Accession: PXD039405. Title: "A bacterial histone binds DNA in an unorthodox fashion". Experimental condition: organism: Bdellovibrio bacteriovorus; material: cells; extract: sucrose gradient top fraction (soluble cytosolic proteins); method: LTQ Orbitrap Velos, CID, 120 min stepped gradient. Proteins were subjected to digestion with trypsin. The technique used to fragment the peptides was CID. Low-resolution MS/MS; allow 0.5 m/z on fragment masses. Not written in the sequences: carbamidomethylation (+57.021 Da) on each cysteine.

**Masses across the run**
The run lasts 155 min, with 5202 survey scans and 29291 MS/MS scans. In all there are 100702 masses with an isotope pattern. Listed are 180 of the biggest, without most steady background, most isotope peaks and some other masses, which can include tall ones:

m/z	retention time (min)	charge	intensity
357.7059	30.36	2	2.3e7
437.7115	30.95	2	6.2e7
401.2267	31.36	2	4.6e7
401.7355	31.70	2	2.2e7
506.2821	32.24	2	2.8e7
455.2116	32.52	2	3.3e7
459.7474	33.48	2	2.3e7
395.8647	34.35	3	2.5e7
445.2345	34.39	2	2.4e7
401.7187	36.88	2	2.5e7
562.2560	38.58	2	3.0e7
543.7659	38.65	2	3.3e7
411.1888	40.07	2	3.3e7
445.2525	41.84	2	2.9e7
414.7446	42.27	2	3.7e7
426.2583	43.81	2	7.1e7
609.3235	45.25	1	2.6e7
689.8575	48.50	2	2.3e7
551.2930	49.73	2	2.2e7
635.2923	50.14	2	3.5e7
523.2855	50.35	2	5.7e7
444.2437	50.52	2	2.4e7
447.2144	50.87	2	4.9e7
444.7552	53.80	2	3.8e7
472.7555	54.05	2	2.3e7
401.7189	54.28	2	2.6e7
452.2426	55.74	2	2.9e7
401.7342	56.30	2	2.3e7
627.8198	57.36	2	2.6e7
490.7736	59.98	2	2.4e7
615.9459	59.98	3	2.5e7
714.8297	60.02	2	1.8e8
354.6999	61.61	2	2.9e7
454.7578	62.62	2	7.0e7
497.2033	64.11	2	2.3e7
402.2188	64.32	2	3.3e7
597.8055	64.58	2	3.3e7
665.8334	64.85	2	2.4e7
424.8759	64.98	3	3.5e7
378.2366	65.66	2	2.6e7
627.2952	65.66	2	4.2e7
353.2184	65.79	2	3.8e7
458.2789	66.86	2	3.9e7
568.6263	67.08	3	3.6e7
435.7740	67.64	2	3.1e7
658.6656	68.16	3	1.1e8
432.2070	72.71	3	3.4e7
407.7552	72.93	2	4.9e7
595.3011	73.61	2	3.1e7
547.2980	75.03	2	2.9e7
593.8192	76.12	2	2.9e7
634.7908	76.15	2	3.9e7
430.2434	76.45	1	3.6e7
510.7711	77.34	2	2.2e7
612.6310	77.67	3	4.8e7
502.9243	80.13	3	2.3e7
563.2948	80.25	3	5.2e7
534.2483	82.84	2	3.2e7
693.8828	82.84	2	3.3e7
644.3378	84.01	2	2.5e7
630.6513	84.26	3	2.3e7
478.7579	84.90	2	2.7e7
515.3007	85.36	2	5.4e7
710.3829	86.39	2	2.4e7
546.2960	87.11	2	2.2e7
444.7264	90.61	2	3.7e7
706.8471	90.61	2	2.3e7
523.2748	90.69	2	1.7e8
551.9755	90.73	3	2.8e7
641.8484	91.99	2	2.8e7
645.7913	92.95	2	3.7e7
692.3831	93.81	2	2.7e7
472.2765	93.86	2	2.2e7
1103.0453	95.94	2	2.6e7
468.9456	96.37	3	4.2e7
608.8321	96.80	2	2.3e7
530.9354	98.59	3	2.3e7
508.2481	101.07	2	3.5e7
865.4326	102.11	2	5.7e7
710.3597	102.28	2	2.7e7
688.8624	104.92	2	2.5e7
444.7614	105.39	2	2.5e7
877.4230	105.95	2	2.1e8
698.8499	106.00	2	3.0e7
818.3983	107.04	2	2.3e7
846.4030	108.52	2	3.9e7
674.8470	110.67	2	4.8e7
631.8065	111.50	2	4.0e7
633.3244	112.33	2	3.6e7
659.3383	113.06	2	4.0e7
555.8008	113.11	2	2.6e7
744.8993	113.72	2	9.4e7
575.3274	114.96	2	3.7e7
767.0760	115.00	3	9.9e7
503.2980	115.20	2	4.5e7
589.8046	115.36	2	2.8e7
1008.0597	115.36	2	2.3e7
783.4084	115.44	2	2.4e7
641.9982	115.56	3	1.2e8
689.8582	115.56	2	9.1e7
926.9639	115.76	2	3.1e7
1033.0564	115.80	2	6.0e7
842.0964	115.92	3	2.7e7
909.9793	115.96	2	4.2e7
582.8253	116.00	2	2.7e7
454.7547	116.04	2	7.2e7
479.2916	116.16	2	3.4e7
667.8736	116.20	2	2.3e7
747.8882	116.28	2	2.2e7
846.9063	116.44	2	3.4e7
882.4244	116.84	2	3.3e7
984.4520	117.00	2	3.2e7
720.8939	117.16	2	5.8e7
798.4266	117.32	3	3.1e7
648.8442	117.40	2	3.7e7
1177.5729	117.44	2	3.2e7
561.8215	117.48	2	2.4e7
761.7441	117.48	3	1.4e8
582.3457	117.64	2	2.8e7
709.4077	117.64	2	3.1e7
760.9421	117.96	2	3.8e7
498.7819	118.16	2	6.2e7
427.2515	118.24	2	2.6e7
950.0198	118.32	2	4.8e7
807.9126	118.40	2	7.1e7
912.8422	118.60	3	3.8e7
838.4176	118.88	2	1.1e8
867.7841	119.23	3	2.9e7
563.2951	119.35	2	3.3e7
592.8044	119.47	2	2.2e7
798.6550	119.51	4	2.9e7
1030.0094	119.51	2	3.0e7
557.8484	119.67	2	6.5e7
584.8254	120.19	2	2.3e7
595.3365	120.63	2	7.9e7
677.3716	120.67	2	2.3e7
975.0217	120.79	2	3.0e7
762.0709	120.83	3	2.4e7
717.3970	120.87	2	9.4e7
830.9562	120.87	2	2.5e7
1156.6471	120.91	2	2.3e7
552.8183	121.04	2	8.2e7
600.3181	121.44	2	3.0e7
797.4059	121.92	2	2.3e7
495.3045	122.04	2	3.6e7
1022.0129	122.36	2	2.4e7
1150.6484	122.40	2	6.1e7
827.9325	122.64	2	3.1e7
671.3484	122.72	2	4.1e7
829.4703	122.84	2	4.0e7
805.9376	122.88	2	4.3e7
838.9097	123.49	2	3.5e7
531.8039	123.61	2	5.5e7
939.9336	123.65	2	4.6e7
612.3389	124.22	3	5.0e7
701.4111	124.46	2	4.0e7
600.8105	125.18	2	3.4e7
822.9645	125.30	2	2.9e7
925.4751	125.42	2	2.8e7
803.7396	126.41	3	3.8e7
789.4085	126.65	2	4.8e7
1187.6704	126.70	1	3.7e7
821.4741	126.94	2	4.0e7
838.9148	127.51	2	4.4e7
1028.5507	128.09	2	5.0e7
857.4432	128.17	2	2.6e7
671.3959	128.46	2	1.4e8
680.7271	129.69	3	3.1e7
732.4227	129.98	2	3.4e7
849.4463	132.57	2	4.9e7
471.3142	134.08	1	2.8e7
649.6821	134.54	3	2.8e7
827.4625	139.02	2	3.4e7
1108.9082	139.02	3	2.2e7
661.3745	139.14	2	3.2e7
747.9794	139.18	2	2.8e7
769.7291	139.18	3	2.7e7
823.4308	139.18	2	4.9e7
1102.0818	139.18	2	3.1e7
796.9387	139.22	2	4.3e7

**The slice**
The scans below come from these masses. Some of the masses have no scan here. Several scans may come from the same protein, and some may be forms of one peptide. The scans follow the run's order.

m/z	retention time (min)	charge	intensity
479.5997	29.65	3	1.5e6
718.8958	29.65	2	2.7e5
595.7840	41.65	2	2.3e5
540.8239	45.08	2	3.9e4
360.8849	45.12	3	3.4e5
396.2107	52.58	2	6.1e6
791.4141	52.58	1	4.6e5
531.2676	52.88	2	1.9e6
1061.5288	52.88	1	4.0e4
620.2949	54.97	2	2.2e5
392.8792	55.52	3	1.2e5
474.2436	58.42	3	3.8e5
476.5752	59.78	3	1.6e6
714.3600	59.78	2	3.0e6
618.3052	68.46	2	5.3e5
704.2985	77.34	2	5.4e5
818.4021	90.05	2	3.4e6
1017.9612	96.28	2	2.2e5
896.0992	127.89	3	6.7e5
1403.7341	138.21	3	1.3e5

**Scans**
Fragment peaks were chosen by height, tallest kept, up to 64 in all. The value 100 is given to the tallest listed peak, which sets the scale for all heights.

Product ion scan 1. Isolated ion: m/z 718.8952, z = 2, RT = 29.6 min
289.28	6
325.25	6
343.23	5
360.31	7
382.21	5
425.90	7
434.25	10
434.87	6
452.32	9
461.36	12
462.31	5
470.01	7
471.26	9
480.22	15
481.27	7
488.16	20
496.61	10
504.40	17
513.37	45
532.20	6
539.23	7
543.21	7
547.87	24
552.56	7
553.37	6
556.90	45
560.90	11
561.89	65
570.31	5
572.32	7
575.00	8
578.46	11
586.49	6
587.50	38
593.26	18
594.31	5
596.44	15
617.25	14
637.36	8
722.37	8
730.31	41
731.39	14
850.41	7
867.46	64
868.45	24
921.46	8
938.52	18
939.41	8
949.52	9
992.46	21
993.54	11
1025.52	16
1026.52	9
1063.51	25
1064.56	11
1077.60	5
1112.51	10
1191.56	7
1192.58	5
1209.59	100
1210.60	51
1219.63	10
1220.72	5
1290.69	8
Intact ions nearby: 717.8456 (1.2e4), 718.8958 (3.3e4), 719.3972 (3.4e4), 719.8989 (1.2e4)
Proposed peptide: VKPSSAHLEQAAAK 0.99
From: fructose-bisphosphate aldolase (fba, Q6MKP8)
Matched peaks: 289.28 is y3, 360.31 is y4, 488.16 is y5, 617.25 is y6, 730.31 is y7, 867.46 is y8, 434.25 is y8++, 938.52 is y9, 1025.52 is y10, 513.37 is y10++, 1112.51 is y11, 556.90 is y11++, 1209.59 is y12, 325.25 is b3, 570.31 is b6, 949.52 is b9, 1077.60 is b10, 539.23 is b10++, 575.00 is b11++, 1219.63 is b12, 1290.69 is b13, 343.23 is y4-NH3, 850.41 is y8-NH3, 504.40 is y10-H2O++, 547.87 is y11-H2O++, 1191.56 is y12-H2O, 596.44 is y12-H2O++, 471.26 is a5 or y5-NH3, 921.46 is y9-NH3 or a9, 731.39 is y7 isotope, 868.45 is y8 isotope, 939.41 is y9 isotope, 1026.52 is y10 isotope, 1210.60 is y12 isotope, 1220.72 is b12 isotope

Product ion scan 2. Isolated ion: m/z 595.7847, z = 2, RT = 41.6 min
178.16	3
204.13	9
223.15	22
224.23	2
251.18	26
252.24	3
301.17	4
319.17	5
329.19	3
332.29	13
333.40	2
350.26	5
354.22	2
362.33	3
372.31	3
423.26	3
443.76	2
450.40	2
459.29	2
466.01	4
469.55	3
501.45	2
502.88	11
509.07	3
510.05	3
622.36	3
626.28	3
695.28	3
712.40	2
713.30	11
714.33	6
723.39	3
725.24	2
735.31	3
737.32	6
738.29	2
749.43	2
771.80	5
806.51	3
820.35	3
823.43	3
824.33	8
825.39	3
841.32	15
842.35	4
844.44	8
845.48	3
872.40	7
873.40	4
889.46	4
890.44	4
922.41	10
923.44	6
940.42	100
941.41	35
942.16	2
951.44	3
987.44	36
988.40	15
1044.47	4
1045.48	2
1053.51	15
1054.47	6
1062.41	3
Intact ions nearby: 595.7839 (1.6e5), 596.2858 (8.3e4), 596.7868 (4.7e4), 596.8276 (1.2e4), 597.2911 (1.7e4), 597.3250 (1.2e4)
Proposed peptide: HIVQSCFN(deam)GK 0.99
From: fructose-bisphosphate aldolase (fba, Q6MKP8)
Matched peaks: 204.13 is y2, 319.17 is y3, 626.28 is y5, 713.30 is y6, 841.32 is y7, 940.42 is y8, 1053.51 is y9, 251.18 is b2, 350.26 is b3, 872.40 is b7, 987.44 is b8, 1044.47 is b9, 301.17 is y3-H2O, 695.28 is y6-H2O, 823.43 is y7-H2O, 824.33 is y7-NH3, 922.41 is y8-H2O, 332.29 is b3-H2O, 223.15 is a2, 844.44 is a7, 714.33 is y6 isotope, 825.39 is y7-NH3 isotope, 842.35 is y7 isotope, 873.40 is b7 isotope, 941.41 is y8 isotope, 988.40 is b8 isotope, 1045.48 is b9 isotope, 1054.47 is y9 isotope

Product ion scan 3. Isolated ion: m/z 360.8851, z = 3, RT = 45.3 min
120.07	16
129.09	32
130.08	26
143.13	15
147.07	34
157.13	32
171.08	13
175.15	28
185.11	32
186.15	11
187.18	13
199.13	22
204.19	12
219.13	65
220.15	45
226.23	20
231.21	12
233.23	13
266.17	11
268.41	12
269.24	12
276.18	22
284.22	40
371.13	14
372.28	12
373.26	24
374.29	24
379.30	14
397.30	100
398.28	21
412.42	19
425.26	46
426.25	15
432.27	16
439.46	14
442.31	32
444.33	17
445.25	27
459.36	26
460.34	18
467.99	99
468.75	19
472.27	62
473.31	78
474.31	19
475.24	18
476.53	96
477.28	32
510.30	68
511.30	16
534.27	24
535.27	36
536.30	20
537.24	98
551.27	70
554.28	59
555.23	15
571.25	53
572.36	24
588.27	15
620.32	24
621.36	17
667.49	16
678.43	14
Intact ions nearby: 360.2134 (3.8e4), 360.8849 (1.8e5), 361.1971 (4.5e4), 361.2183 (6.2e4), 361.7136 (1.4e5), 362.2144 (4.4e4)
Proposed peptide: KEALELLHK 0.99
From: fructose-bisphosphate aldolase (fba, Q6MKP8)
Matched peaks: 147.07 is y1, 284.22 is y2, 397.30 is y3, 510.30 is y4, 412.42 is y7++, 477.28 is y8++, 442.31 is b4, 571.25 is b5, 467.99 is b8++, 129.09 is y1-H2O, 266.17 is y2-H2O, 398.28 is y3 isotope, 511.30 is y4 isotope, 572.36 is b5 isotope

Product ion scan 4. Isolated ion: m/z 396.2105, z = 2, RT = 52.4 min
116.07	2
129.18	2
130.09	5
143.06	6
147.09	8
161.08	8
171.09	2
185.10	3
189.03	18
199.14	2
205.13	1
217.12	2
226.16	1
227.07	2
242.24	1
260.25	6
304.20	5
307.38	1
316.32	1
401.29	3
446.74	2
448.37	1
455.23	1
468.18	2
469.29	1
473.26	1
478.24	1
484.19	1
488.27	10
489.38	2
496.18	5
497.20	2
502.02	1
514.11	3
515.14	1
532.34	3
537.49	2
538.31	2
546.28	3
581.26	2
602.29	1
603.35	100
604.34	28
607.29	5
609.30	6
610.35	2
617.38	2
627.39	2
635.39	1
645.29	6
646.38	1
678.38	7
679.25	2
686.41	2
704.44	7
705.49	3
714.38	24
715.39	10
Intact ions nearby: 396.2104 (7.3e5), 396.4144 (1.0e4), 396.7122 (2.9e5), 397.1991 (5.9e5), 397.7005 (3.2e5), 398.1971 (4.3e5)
Proposed peptide: STDDLLK 0.99
From: fructose-bisphosphate aldolase (fba, Q6MKP8)
Matched peaks: 147.09 is y1, 260.25 is y2, 488.27 is y4, 603.35 is y5, 704.44 is y6, 189.03 is b2, 304.20 is b3, 532.34 is b5, 645.29 is b6, 129.18 is y1-H2O, 130.09 is y1-NH3, 686.41 is y6-H2O, 171.09 is b2-H2O, 401.29 is b4-H2O, 627.39 is b6-H2O, 161.08 is a2, 489.38 is y4 isotope, 604.34 is y5 isotope, 646.38 is b6 isotope, 705.49 is y6 isotope

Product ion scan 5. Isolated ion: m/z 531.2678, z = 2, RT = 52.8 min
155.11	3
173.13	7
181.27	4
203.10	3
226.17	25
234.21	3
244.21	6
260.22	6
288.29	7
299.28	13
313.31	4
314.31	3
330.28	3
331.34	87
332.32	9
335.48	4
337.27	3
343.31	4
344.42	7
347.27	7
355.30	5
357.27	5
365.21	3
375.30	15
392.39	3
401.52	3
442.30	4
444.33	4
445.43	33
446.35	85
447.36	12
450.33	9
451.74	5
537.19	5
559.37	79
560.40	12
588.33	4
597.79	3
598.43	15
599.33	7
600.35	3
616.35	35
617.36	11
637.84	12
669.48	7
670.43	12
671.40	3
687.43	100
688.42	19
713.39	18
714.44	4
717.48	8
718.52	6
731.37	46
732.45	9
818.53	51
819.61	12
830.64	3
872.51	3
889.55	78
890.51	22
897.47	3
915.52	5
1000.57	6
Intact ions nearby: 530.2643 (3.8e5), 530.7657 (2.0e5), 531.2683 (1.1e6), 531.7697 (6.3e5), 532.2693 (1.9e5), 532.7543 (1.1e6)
Proposed peptide: ATAMQIDPSK 0.99
From: Probable lipoprotein (lemA, Q6MNN7)
Matched peaks: 234.21 is y2, 331.34 is y3, 446.35 is y4, 559.37 is y5, 687.43 is y6, 344.42 is y6++, 818.53 is y7, 889.55 is y8, 445.43 is y8++, 173.13 is b2, 244.21 is b3, 375.30 is b4, 616.35 is b6, 731.37 is b7, 915.52 is b9, 313.31 is y3-H2O, 669.48 is y6-H2O, 670.43 is y6-NH3, 872.51 is y8-NH3, 155.11 is b2-H2O, 226.17 is b3-H2O, 357.27 is b4-H2O, 598.43 is b6-H2O, 713.39 is b7-H2O, 897.47 is b9-H2O, 347.27 is a4, 447.36 is y4 isotope, 560.40 is y5 isotope, 617.36 is b6 isotope, 671.40 is y6-NH3 isotope, 688.42 is y6 isotope, 732.45 is b7 isotope, 819.61 is y7 isotope, 890.51 is y8 isotope

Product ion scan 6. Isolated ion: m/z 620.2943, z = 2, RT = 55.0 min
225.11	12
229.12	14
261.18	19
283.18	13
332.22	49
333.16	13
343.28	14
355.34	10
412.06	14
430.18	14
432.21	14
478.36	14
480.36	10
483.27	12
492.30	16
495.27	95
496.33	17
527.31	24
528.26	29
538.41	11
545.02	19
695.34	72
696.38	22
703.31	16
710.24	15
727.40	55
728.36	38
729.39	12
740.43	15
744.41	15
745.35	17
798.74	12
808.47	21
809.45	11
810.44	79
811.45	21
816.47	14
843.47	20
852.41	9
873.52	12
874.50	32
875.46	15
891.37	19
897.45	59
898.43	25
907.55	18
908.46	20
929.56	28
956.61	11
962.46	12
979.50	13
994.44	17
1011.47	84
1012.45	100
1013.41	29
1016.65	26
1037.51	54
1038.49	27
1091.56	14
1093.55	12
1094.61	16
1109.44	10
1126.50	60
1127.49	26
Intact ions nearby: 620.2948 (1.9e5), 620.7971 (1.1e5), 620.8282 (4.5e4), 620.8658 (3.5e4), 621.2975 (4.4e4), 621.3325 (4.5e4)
Proposed peptide: IN(deam)NSDSLYANK 0.90; else INN(deam)SDSLYANK 0.10
From: fructose-bisphosphate aldolase (fba, Q6MKP8)
Matched peaks (top candidate): 261.18 is y2, 332.22 is y3, 495.27 is y4, 695.34 is y6, 810.44 is y7, 897.45 is y8, 1011.47 is y9, 1126.50 is y10, 229.12 is b2, 343.28 is b3, 430.18 is b4, 745.35 is b7, 908.46 is b8, 979.50 is b9, 1093.55 is b10, 994.44 is y9-NH3, 1109.44 is y10-NH3, 527.31 is b5-H2O, 528.26 is b5-NH3, 727.40 is b7-H2O, 891.37 is b8-NH3, 962.46 is b9-NH3, 496.33 is y4 isotope, 696.38 is y6 isotope, 811.45 is y7 isotope, 898.43 is y8 isotope, 1127.49 is y10 isotope

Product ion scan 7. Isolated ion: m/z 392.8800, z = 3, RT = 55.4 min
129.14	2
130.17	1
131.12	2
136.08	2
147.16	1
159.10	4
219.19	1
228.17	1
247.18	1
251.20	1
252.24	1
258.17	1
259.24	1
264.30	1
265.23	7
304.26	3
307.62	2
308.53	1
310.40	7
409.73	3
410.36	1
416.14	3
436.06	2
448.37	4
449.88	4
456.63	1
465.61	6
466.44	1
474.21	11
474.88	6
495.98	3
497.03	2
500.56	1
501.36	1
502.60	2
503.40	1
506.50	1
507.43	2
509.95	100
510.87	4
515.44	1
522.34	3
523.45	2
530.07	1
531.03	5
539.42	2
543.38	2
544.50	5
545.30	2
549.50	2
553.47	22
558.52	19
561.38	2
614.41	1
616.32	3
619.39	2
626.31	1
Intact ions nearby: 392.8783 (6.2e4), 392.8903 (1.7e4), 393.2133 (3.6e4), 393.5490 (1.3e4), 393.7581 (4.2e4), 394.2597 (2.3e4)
Proposed peptide: ASAEKAPEVKF 0.98
From: Probable lipoprotein (lemA, Q6MNN7)
Matched peaks: 522.34 is y4, 310.40 is y5++, 409.73 is y7++, 474.21 is y8++, 509.95 is y9++, 553.47 is y10++, 159.10 is b2, 558.52 is b6

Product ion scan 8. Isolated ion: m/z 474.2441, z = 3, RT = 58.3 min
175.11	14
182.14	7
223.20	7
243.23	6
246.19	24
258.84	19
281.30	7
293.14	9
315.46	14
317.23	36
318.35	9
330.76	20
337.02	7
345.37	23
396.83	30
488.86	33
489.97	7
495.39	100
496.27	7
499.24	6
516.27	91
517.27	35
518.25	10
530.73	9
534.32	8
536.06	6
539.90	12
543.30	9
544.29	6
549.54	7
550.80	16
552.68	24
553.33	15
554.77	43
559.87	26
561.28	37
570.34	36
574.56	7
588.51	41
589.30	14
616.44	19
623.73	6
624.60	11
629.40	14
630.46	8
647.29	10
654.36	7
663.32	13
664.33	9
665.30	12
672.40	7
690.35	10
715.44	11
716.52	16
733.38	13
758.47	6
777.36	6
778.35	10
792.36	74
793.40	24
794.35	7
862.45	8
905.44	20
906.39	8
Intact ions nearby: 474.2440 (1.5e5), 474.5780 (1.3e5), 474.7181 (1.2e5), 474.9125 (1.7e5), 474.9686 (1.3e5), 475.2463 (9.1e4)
Proposed peptide: KNQYEEIAQAAR 0.99
From: fructose-bisphosphate aldolase (fba, Q6MKP8)
Matched peaks: 175.11 is y1, 246.19 is y2, 317.23 is y3, 223.20 is y4++, 516.27 is y5, 629.40 is y6, 315.46 is y6++, 758.47 is y7, 647.29 is y11++, 243.23 is b2, 534.32 is b4, 663.32 is b5, 792.36 is b6, 396.83 is b6++, 905.44 is b7, 488.86 is b8++, 552.68 is b9++, 588.51 is b10++, 623.73 is b11++, 499.24 is y5-NH3, 258.84 is y5++ or b4-H2O++, 517.27 is y5 isotope, 793.40 is b6 isotope, 906.39 is b7 isotope

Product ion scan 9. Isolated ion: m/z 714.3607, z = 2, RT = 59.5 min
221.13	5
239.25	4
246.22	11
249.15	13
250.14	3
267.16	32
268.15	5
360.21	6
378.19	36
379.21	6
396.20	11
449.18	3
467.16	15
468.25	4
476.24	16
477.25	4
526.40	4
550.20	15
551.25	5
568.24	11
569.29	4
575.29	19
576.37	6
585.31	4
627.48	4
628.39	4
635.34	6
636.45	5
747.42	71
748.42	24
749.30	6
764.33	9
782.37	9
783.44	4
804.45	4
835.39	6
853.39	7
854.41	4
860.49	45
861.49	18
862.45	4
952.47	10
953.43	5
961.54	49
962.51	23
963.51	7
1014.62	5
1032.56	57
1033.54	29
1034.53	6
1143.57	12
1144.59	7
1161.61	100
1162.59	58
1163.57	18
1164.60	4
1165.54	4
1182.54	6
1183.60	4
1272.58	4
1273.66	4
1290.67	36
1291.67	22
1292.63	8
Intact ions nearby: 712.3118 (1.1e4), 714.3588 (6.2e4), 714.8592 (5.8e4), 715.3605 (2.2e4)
Proposed peptide: HEEATLTAVTEAR 0.99
From: Probable lipoprotein (lemA, Q6MNN7)
Matched peaks: 246.22 is y2, 476.24 is y4, 575.29 is y5, 747.42 is y7, 860.49 is y8, 961.54 is y9, 1032.56 is y10, 1161.61 is y11, 1290.67 is y12, 267.16 is b2, 396.20 is b3, 467.16 is b4, 568.24 is b5, 782.37 is b7, 853.39 is b8, 952.47 is b9, 1182.54 is b11, 628.39 is y6-H2O, 1014.62 is y10-H2O, 1143.57 is y11-H2O, 1272.58 is y12-H2O, 249.15 is b2-H2O, 378.19 is b3-H2O, 449.18 is b4-H2O, 550.20 is b5-H2O, 764.33 is b7-H2O, 835.39 is b8-H2O, 239.25 is a2, 379.21 is b3-H2O isotope, 468.25 is b4 isotope, 477.25 is y4 isotope, 569.29 is b5 isotope, 576.37 is y5 isotope, 748.42 is y7 isotope, 783.44 is b7 isotope, 854.41 is b8 isotope, 861.49 is y8 isotope, 953.43 is b9 isotope, 962.51 is y9 isotope, 1033.54 is y10 isotope, 1162.59 is y11 isotope, 1183.60 is b11 isotope, 1291.67 is y12 isotope

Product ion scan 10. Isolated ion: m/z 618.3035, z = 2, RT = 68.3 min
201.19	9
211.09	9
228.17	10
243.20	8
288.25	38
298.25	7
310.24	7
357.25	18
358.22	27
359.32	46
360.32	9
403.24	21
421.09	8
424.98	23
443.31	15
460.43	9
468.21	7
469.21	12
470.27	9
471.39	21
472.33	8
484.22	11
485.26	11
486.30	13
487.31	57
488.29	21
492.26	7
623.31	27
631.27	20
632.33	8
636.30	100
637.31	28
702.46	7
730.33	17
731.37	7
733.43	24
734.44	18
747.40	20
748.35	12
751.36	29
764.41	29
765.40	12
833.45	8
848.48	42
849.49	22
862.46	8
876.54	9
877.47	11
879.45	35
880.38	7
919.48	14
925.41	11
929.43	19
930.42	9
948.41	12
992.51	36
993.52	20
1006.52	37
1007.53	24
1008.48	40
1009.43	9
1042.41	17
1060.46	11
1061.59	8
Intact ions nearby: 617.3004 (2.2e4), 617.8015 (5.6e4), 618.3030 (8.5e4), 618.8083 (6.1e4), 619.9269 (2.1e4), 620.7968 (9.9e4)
Proposed peptide: NLEQQGYDIR 0.99
From: Gliding-motility protein MglA (MglA, Q6MH29)
Matched peaks: 288.25 is y2, 403.24 is y3, 623.31 is y5, 751.36 is y6, 879.45 is y7, 1008.48 is y8, 228.17 is b2, 357.25 is b3, 485.26 is b4, 833.45 is b7, 948.41 is b8, 862.46 is y7-NH3, 211.09 is b2-NH3, 468.21 is b4-NH3, 880.38 is y7 isotope, 1009.43 is y8 isotope

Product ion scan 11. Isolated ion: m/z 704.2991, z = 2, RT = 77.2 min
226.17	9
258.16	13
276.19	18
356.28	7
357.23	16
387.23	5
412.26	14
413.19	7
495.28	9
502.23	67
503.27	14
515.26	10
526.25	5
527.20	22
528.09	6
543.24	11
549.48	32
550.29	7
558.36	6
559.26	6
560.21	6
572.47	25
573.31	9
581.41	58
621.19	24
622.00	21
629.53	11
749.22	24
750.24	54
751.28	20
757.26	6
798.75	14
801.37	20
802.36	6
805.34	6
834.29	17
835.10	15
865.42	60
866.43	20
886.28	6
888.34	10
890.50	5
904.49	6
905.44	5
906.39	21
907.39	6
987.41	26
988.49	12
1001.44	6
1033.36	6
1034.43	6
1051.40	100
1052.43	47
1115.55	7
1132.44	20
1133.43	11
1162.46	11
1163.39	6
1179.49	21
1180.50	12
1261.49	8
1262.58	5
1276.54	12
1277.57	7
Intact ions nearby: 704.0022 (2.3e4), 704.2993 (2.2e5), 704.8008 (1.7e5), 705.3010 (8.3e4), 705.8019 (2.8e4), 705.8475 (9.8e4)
Proposed peptide: MPQWDM(ox)TPEEK 0.99
From: Probable lipoprotein (lemA, Q6MNN7)
Matched peaks: 276.19 is y2, 502.23 is y4, 750.24 is y6, 865.42 is y7, 1051.40 is y8, 1179.49 is y9, 1276.54 is y10, 357.23 is b3, 543.24 is b4, 805.34 is b6, 906.39 is b7, 1132.44 is b9, 1261.49 is b10, 258.16 is y2-H2O, 387.23 is y3-H2O, 1033.36 is y8-H2O, 1162.46 is y9-NH3, 581.41 is y9-H2O++, 526.25 is b4-NH3, 888.34 is b7-H2O, 1115.55 is b9-NH3, 515.26 is a4, 503.27 is y4 isotope, 751.28 is y6 isotope, 866.43 is y7 isotope, 907.39 is b7 isotope, 1052.43 is y8 isotope, 1133.43 is b9 isotope, 1163.39 is y9-NH3 isotope, 1180.50 is y9 isotope, 1262.58 is b10 isotope, 1277.57 is y10 isotope

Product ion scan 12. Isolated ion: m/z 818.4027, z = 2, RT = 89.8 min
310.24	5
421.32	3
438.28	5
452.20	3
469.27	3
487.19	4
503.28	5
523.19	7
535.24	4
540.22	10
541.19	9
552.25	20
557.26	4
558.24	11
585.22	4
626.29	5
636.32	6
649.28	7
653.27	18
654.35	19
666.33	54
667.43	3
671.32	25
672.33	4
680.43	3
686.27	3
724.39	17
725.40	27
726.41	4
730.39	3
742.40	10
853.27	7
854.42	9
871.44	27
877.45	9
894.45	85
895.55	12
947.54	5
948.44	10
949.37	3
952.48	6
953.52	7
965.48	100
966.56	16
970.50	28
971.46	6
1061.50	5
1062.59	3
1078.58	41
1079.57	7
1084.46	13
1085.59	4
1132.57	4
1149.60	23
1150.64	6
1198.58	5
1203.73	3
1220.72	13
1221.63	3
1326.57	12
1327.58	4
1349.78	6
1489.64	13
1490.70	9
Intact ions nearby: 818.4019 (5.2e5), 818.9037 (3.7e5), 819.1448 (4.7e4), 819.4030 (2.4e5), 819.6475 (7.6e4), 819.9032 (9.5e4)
Proposed peptide: NATEAALAEVNNQYK 0.99
From: Probable lipoprotein (lemA, Q6MNN7)
Matched peaks: 310.24 is y2, 438.28 is y3, 552.25 is y4, 666.33 is y5, 894.45 is y7, 965.48 is y8, 1078.58 is y9, 1149.60 is y10, 1220.72 is y11, 1349.78 is y12, 487.19 is b5, 558.24 is b6, 671.32 is b7, 742.40 is b8, 871.44 is b9, 970.50 is b10, 1084.46 is b11, 1198.58 is b12, 1326.57 is b13, 1489.64 is b14, 535.24 is y4-NH3, 649.28 is y5-NH3, 877.45 is y7-NH3, 947.54 is y8-H2O, 948.44 is y8-NH3, 1061.50 is y9-NH3, 1132.57 is y10-NH3, 469.27 is b5-H2O, 540.22 is b6-H2O, 653.27 is b7-H2O, 654.35 is b7-NH3, 724.39 is b8-H2O, 725.40 is b8-NH3, 854.42 is b9-NH3, 952.48 is b10-H2O, 953.52 is b10-NH3, 667.43 is y5 isotope, 672.33 is b7 isotope, 726.41 is b8-NH3 isotope, 895.55 is y7 isotope, 949.37 is y8-NH3 isotope, 966.56 is y8 isotope, 971.46 is b10 isotope, 1062.59 is y9-NH3 isotope, 1079.57 is y9 isotope, 1085.59 is b11 isotope, 1150.64 is y10 isotope, 1221.63 is y11 isotope, 1327.58 is b13 isotope, 1490.70 is b14 isotope

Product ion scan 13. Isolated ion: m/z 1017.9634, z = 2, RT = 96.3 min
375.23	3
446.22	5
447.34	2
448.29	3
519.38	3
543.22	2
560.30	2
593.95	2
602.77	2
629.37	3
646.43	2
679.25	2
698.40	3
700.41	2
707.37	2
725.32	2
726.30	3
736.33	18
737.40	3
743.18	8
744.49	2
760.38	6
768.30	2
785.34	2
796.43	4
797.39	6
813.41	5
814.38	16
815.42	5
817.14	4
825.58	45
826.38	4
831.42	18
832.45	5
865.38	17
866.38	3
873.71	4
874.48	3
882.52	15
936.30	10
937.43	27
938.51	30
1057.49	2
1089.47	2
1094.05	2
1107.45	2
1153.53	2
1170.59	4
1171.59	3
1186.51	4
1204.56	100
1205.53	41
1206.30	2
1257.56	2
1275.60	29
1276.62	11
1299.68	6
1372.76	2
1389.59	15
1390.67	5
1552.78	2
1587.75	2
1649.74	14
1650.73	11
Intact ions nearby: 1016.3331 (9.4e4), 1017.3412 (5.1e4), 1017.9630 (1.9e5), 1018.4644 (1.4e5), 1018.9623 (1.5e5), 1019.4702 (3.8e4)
Proposed peptide: SALNPYNAPEIEGCASEGR 0.99
From: Gliding-motility protein MglA (MglA, Q6MH29)
Matched peaks: 448.29 is y4, 519.38 is y5, 736.33 is y7, 865.38 is y8, 1107.45 is y10, 1204.56 is y11, 1275.60 is y12, 1389.59 is y13, 1649.74 is y15, 825.58 is y15++, 882.52 is y16++, 760.38 is b7, 831.42 is b8, 1057.49 is b10, 1170.59 is b11, 1299.68 is b12, 1587.75 is b15, 1089.47 is y10-H2O, 1186.51 is y11-H2O, 1257.56 is y12-H2O, 629.37 is b6-NH3, 813.41 is b8-H2O, 814.38 is b8-NH3, 1153.53 is b11-NH3, 737.40 is y7 isotope, 815.42 is b8-NH3 isotope, 832.45 is b8 isotope, 866.38 is y8 isotope, 1171.59 is b11 isotope, 1205.53 is y11 isotope, 1276.62 is y12 isotope, 1390.67 is y13 isotope, 1650.73 is y15 isotope

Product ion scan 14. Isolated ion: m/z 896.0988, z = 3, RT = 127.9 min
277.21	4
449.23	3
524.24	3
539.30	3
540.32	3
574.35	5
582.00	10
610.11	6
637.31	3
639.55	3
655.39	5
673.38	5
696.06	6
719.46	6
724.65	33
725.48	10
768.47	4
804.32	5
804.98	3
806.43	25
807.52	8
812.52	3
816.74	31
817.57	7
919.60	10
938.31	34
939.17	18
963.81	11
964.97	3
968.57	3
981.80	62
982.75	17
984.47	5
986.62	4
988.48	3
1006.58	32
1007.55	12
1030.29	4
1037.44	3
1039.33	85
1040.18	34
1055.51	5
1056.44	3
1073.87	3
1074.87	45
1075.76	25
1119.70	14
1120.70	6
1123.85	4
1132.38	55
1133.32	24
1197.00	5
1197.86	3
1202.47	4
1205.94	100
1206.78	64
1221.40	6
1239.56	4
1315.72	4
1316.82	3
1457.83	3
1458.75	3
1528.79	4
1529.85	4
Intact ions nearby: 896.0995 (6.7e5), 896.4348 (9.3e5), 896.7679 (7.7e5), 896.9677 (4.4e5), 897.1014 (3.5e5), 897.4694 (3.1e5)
Proposed peptide: no reliable match

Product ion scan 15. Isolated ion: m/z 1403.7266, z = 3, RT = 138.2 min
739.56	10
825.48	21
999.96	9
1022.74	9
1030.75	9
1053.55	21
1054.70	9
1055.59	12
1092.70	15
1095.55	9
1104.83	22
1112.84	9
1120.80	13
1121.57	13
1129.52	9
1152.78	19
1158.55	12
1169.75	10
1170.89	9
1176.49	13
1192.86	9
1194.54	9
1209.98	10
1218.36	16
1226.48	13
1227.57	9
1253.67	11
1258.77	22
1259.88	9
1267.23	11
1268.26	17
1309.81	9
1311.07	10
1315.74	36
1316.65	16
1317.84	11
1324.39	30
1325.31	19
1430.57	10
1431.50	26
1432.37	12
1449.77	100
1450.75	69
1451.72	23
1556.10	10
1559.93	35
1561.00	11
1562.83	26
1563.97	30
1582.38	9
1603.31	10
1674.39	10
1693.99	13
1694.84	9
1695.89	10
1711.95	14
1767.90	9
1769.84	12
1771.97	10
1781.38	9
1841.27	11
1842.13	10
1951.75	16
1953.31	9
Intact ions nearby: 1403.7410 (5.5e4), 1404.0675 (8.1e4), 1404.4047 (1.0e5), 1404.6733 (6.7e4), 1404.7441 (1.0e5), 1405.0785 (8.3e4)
Proposed peptide: none found

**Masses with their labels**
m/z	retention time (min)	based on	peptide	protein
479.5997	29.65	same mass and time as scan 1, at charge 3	VKPSSAHLEQAAAK	fba
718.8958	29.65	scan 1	VKPSSAHLEQAAAK	fba
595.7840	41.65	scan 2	HIVQSCFN(deam)GK	fba
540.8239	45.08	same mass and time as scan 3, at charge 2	KEALELLHK	fba
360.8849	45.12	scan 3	KEALELLHK	fba
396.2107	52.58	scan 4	STDDLLK	fba
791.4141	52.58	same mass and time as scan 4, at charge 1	STDDLLK	fba
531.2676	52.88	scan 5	ATAMQIDPSK	lemA
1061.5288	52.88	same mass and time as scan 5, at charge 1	ATAMQIDPSK	lemA
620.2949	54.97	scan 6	IN(deam)NSDSLYANK (site uncertain)	fba
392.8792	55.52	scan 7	ASAEKAPEVKF	lemA
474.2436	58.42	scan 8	KNQYEEIAQAAR	fba
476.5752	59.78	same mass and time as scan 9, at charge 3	HEEATLTAVTEAR	lemA
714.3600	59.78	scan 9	HEEATLTAVTEAR	lemA
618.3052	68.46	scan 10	NLEQQGYDIR	MglA
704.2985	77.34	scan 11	MPQWDM(ox)TPEEK	lemA
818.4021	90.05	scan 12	NATEAALAEVNNQYK	lemA
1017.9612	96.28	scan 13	SALNPYNAPEIEGCASEGR	MglA
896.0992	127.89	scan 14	no label	-
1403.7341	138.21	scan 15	no label	-

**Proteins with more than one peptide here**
- Scans 1, 2, 3, 4, 6 and 8: 6 peptides of fructose-bisphosphate aldolase (fba, Q6MKP8). These scans cover residues 103-113, 146-157, 205-218, 237-246, 258-264 and 289-297 of its 307 residues.
- Scans 5, 7, 9, 11 and 12: 5 peptides of Probable lipoprotein (lemA, Q6MNN7). These scans cover residues 29-43, 62-74, 77-86 and 175-196 of its 196 residues.
- Scans 10 and 13: 2 peptides of Gliding-motility protein MglA (MglA, Q6MH29). These scans cover residues 123-132 and 156-174 of its 197 residues.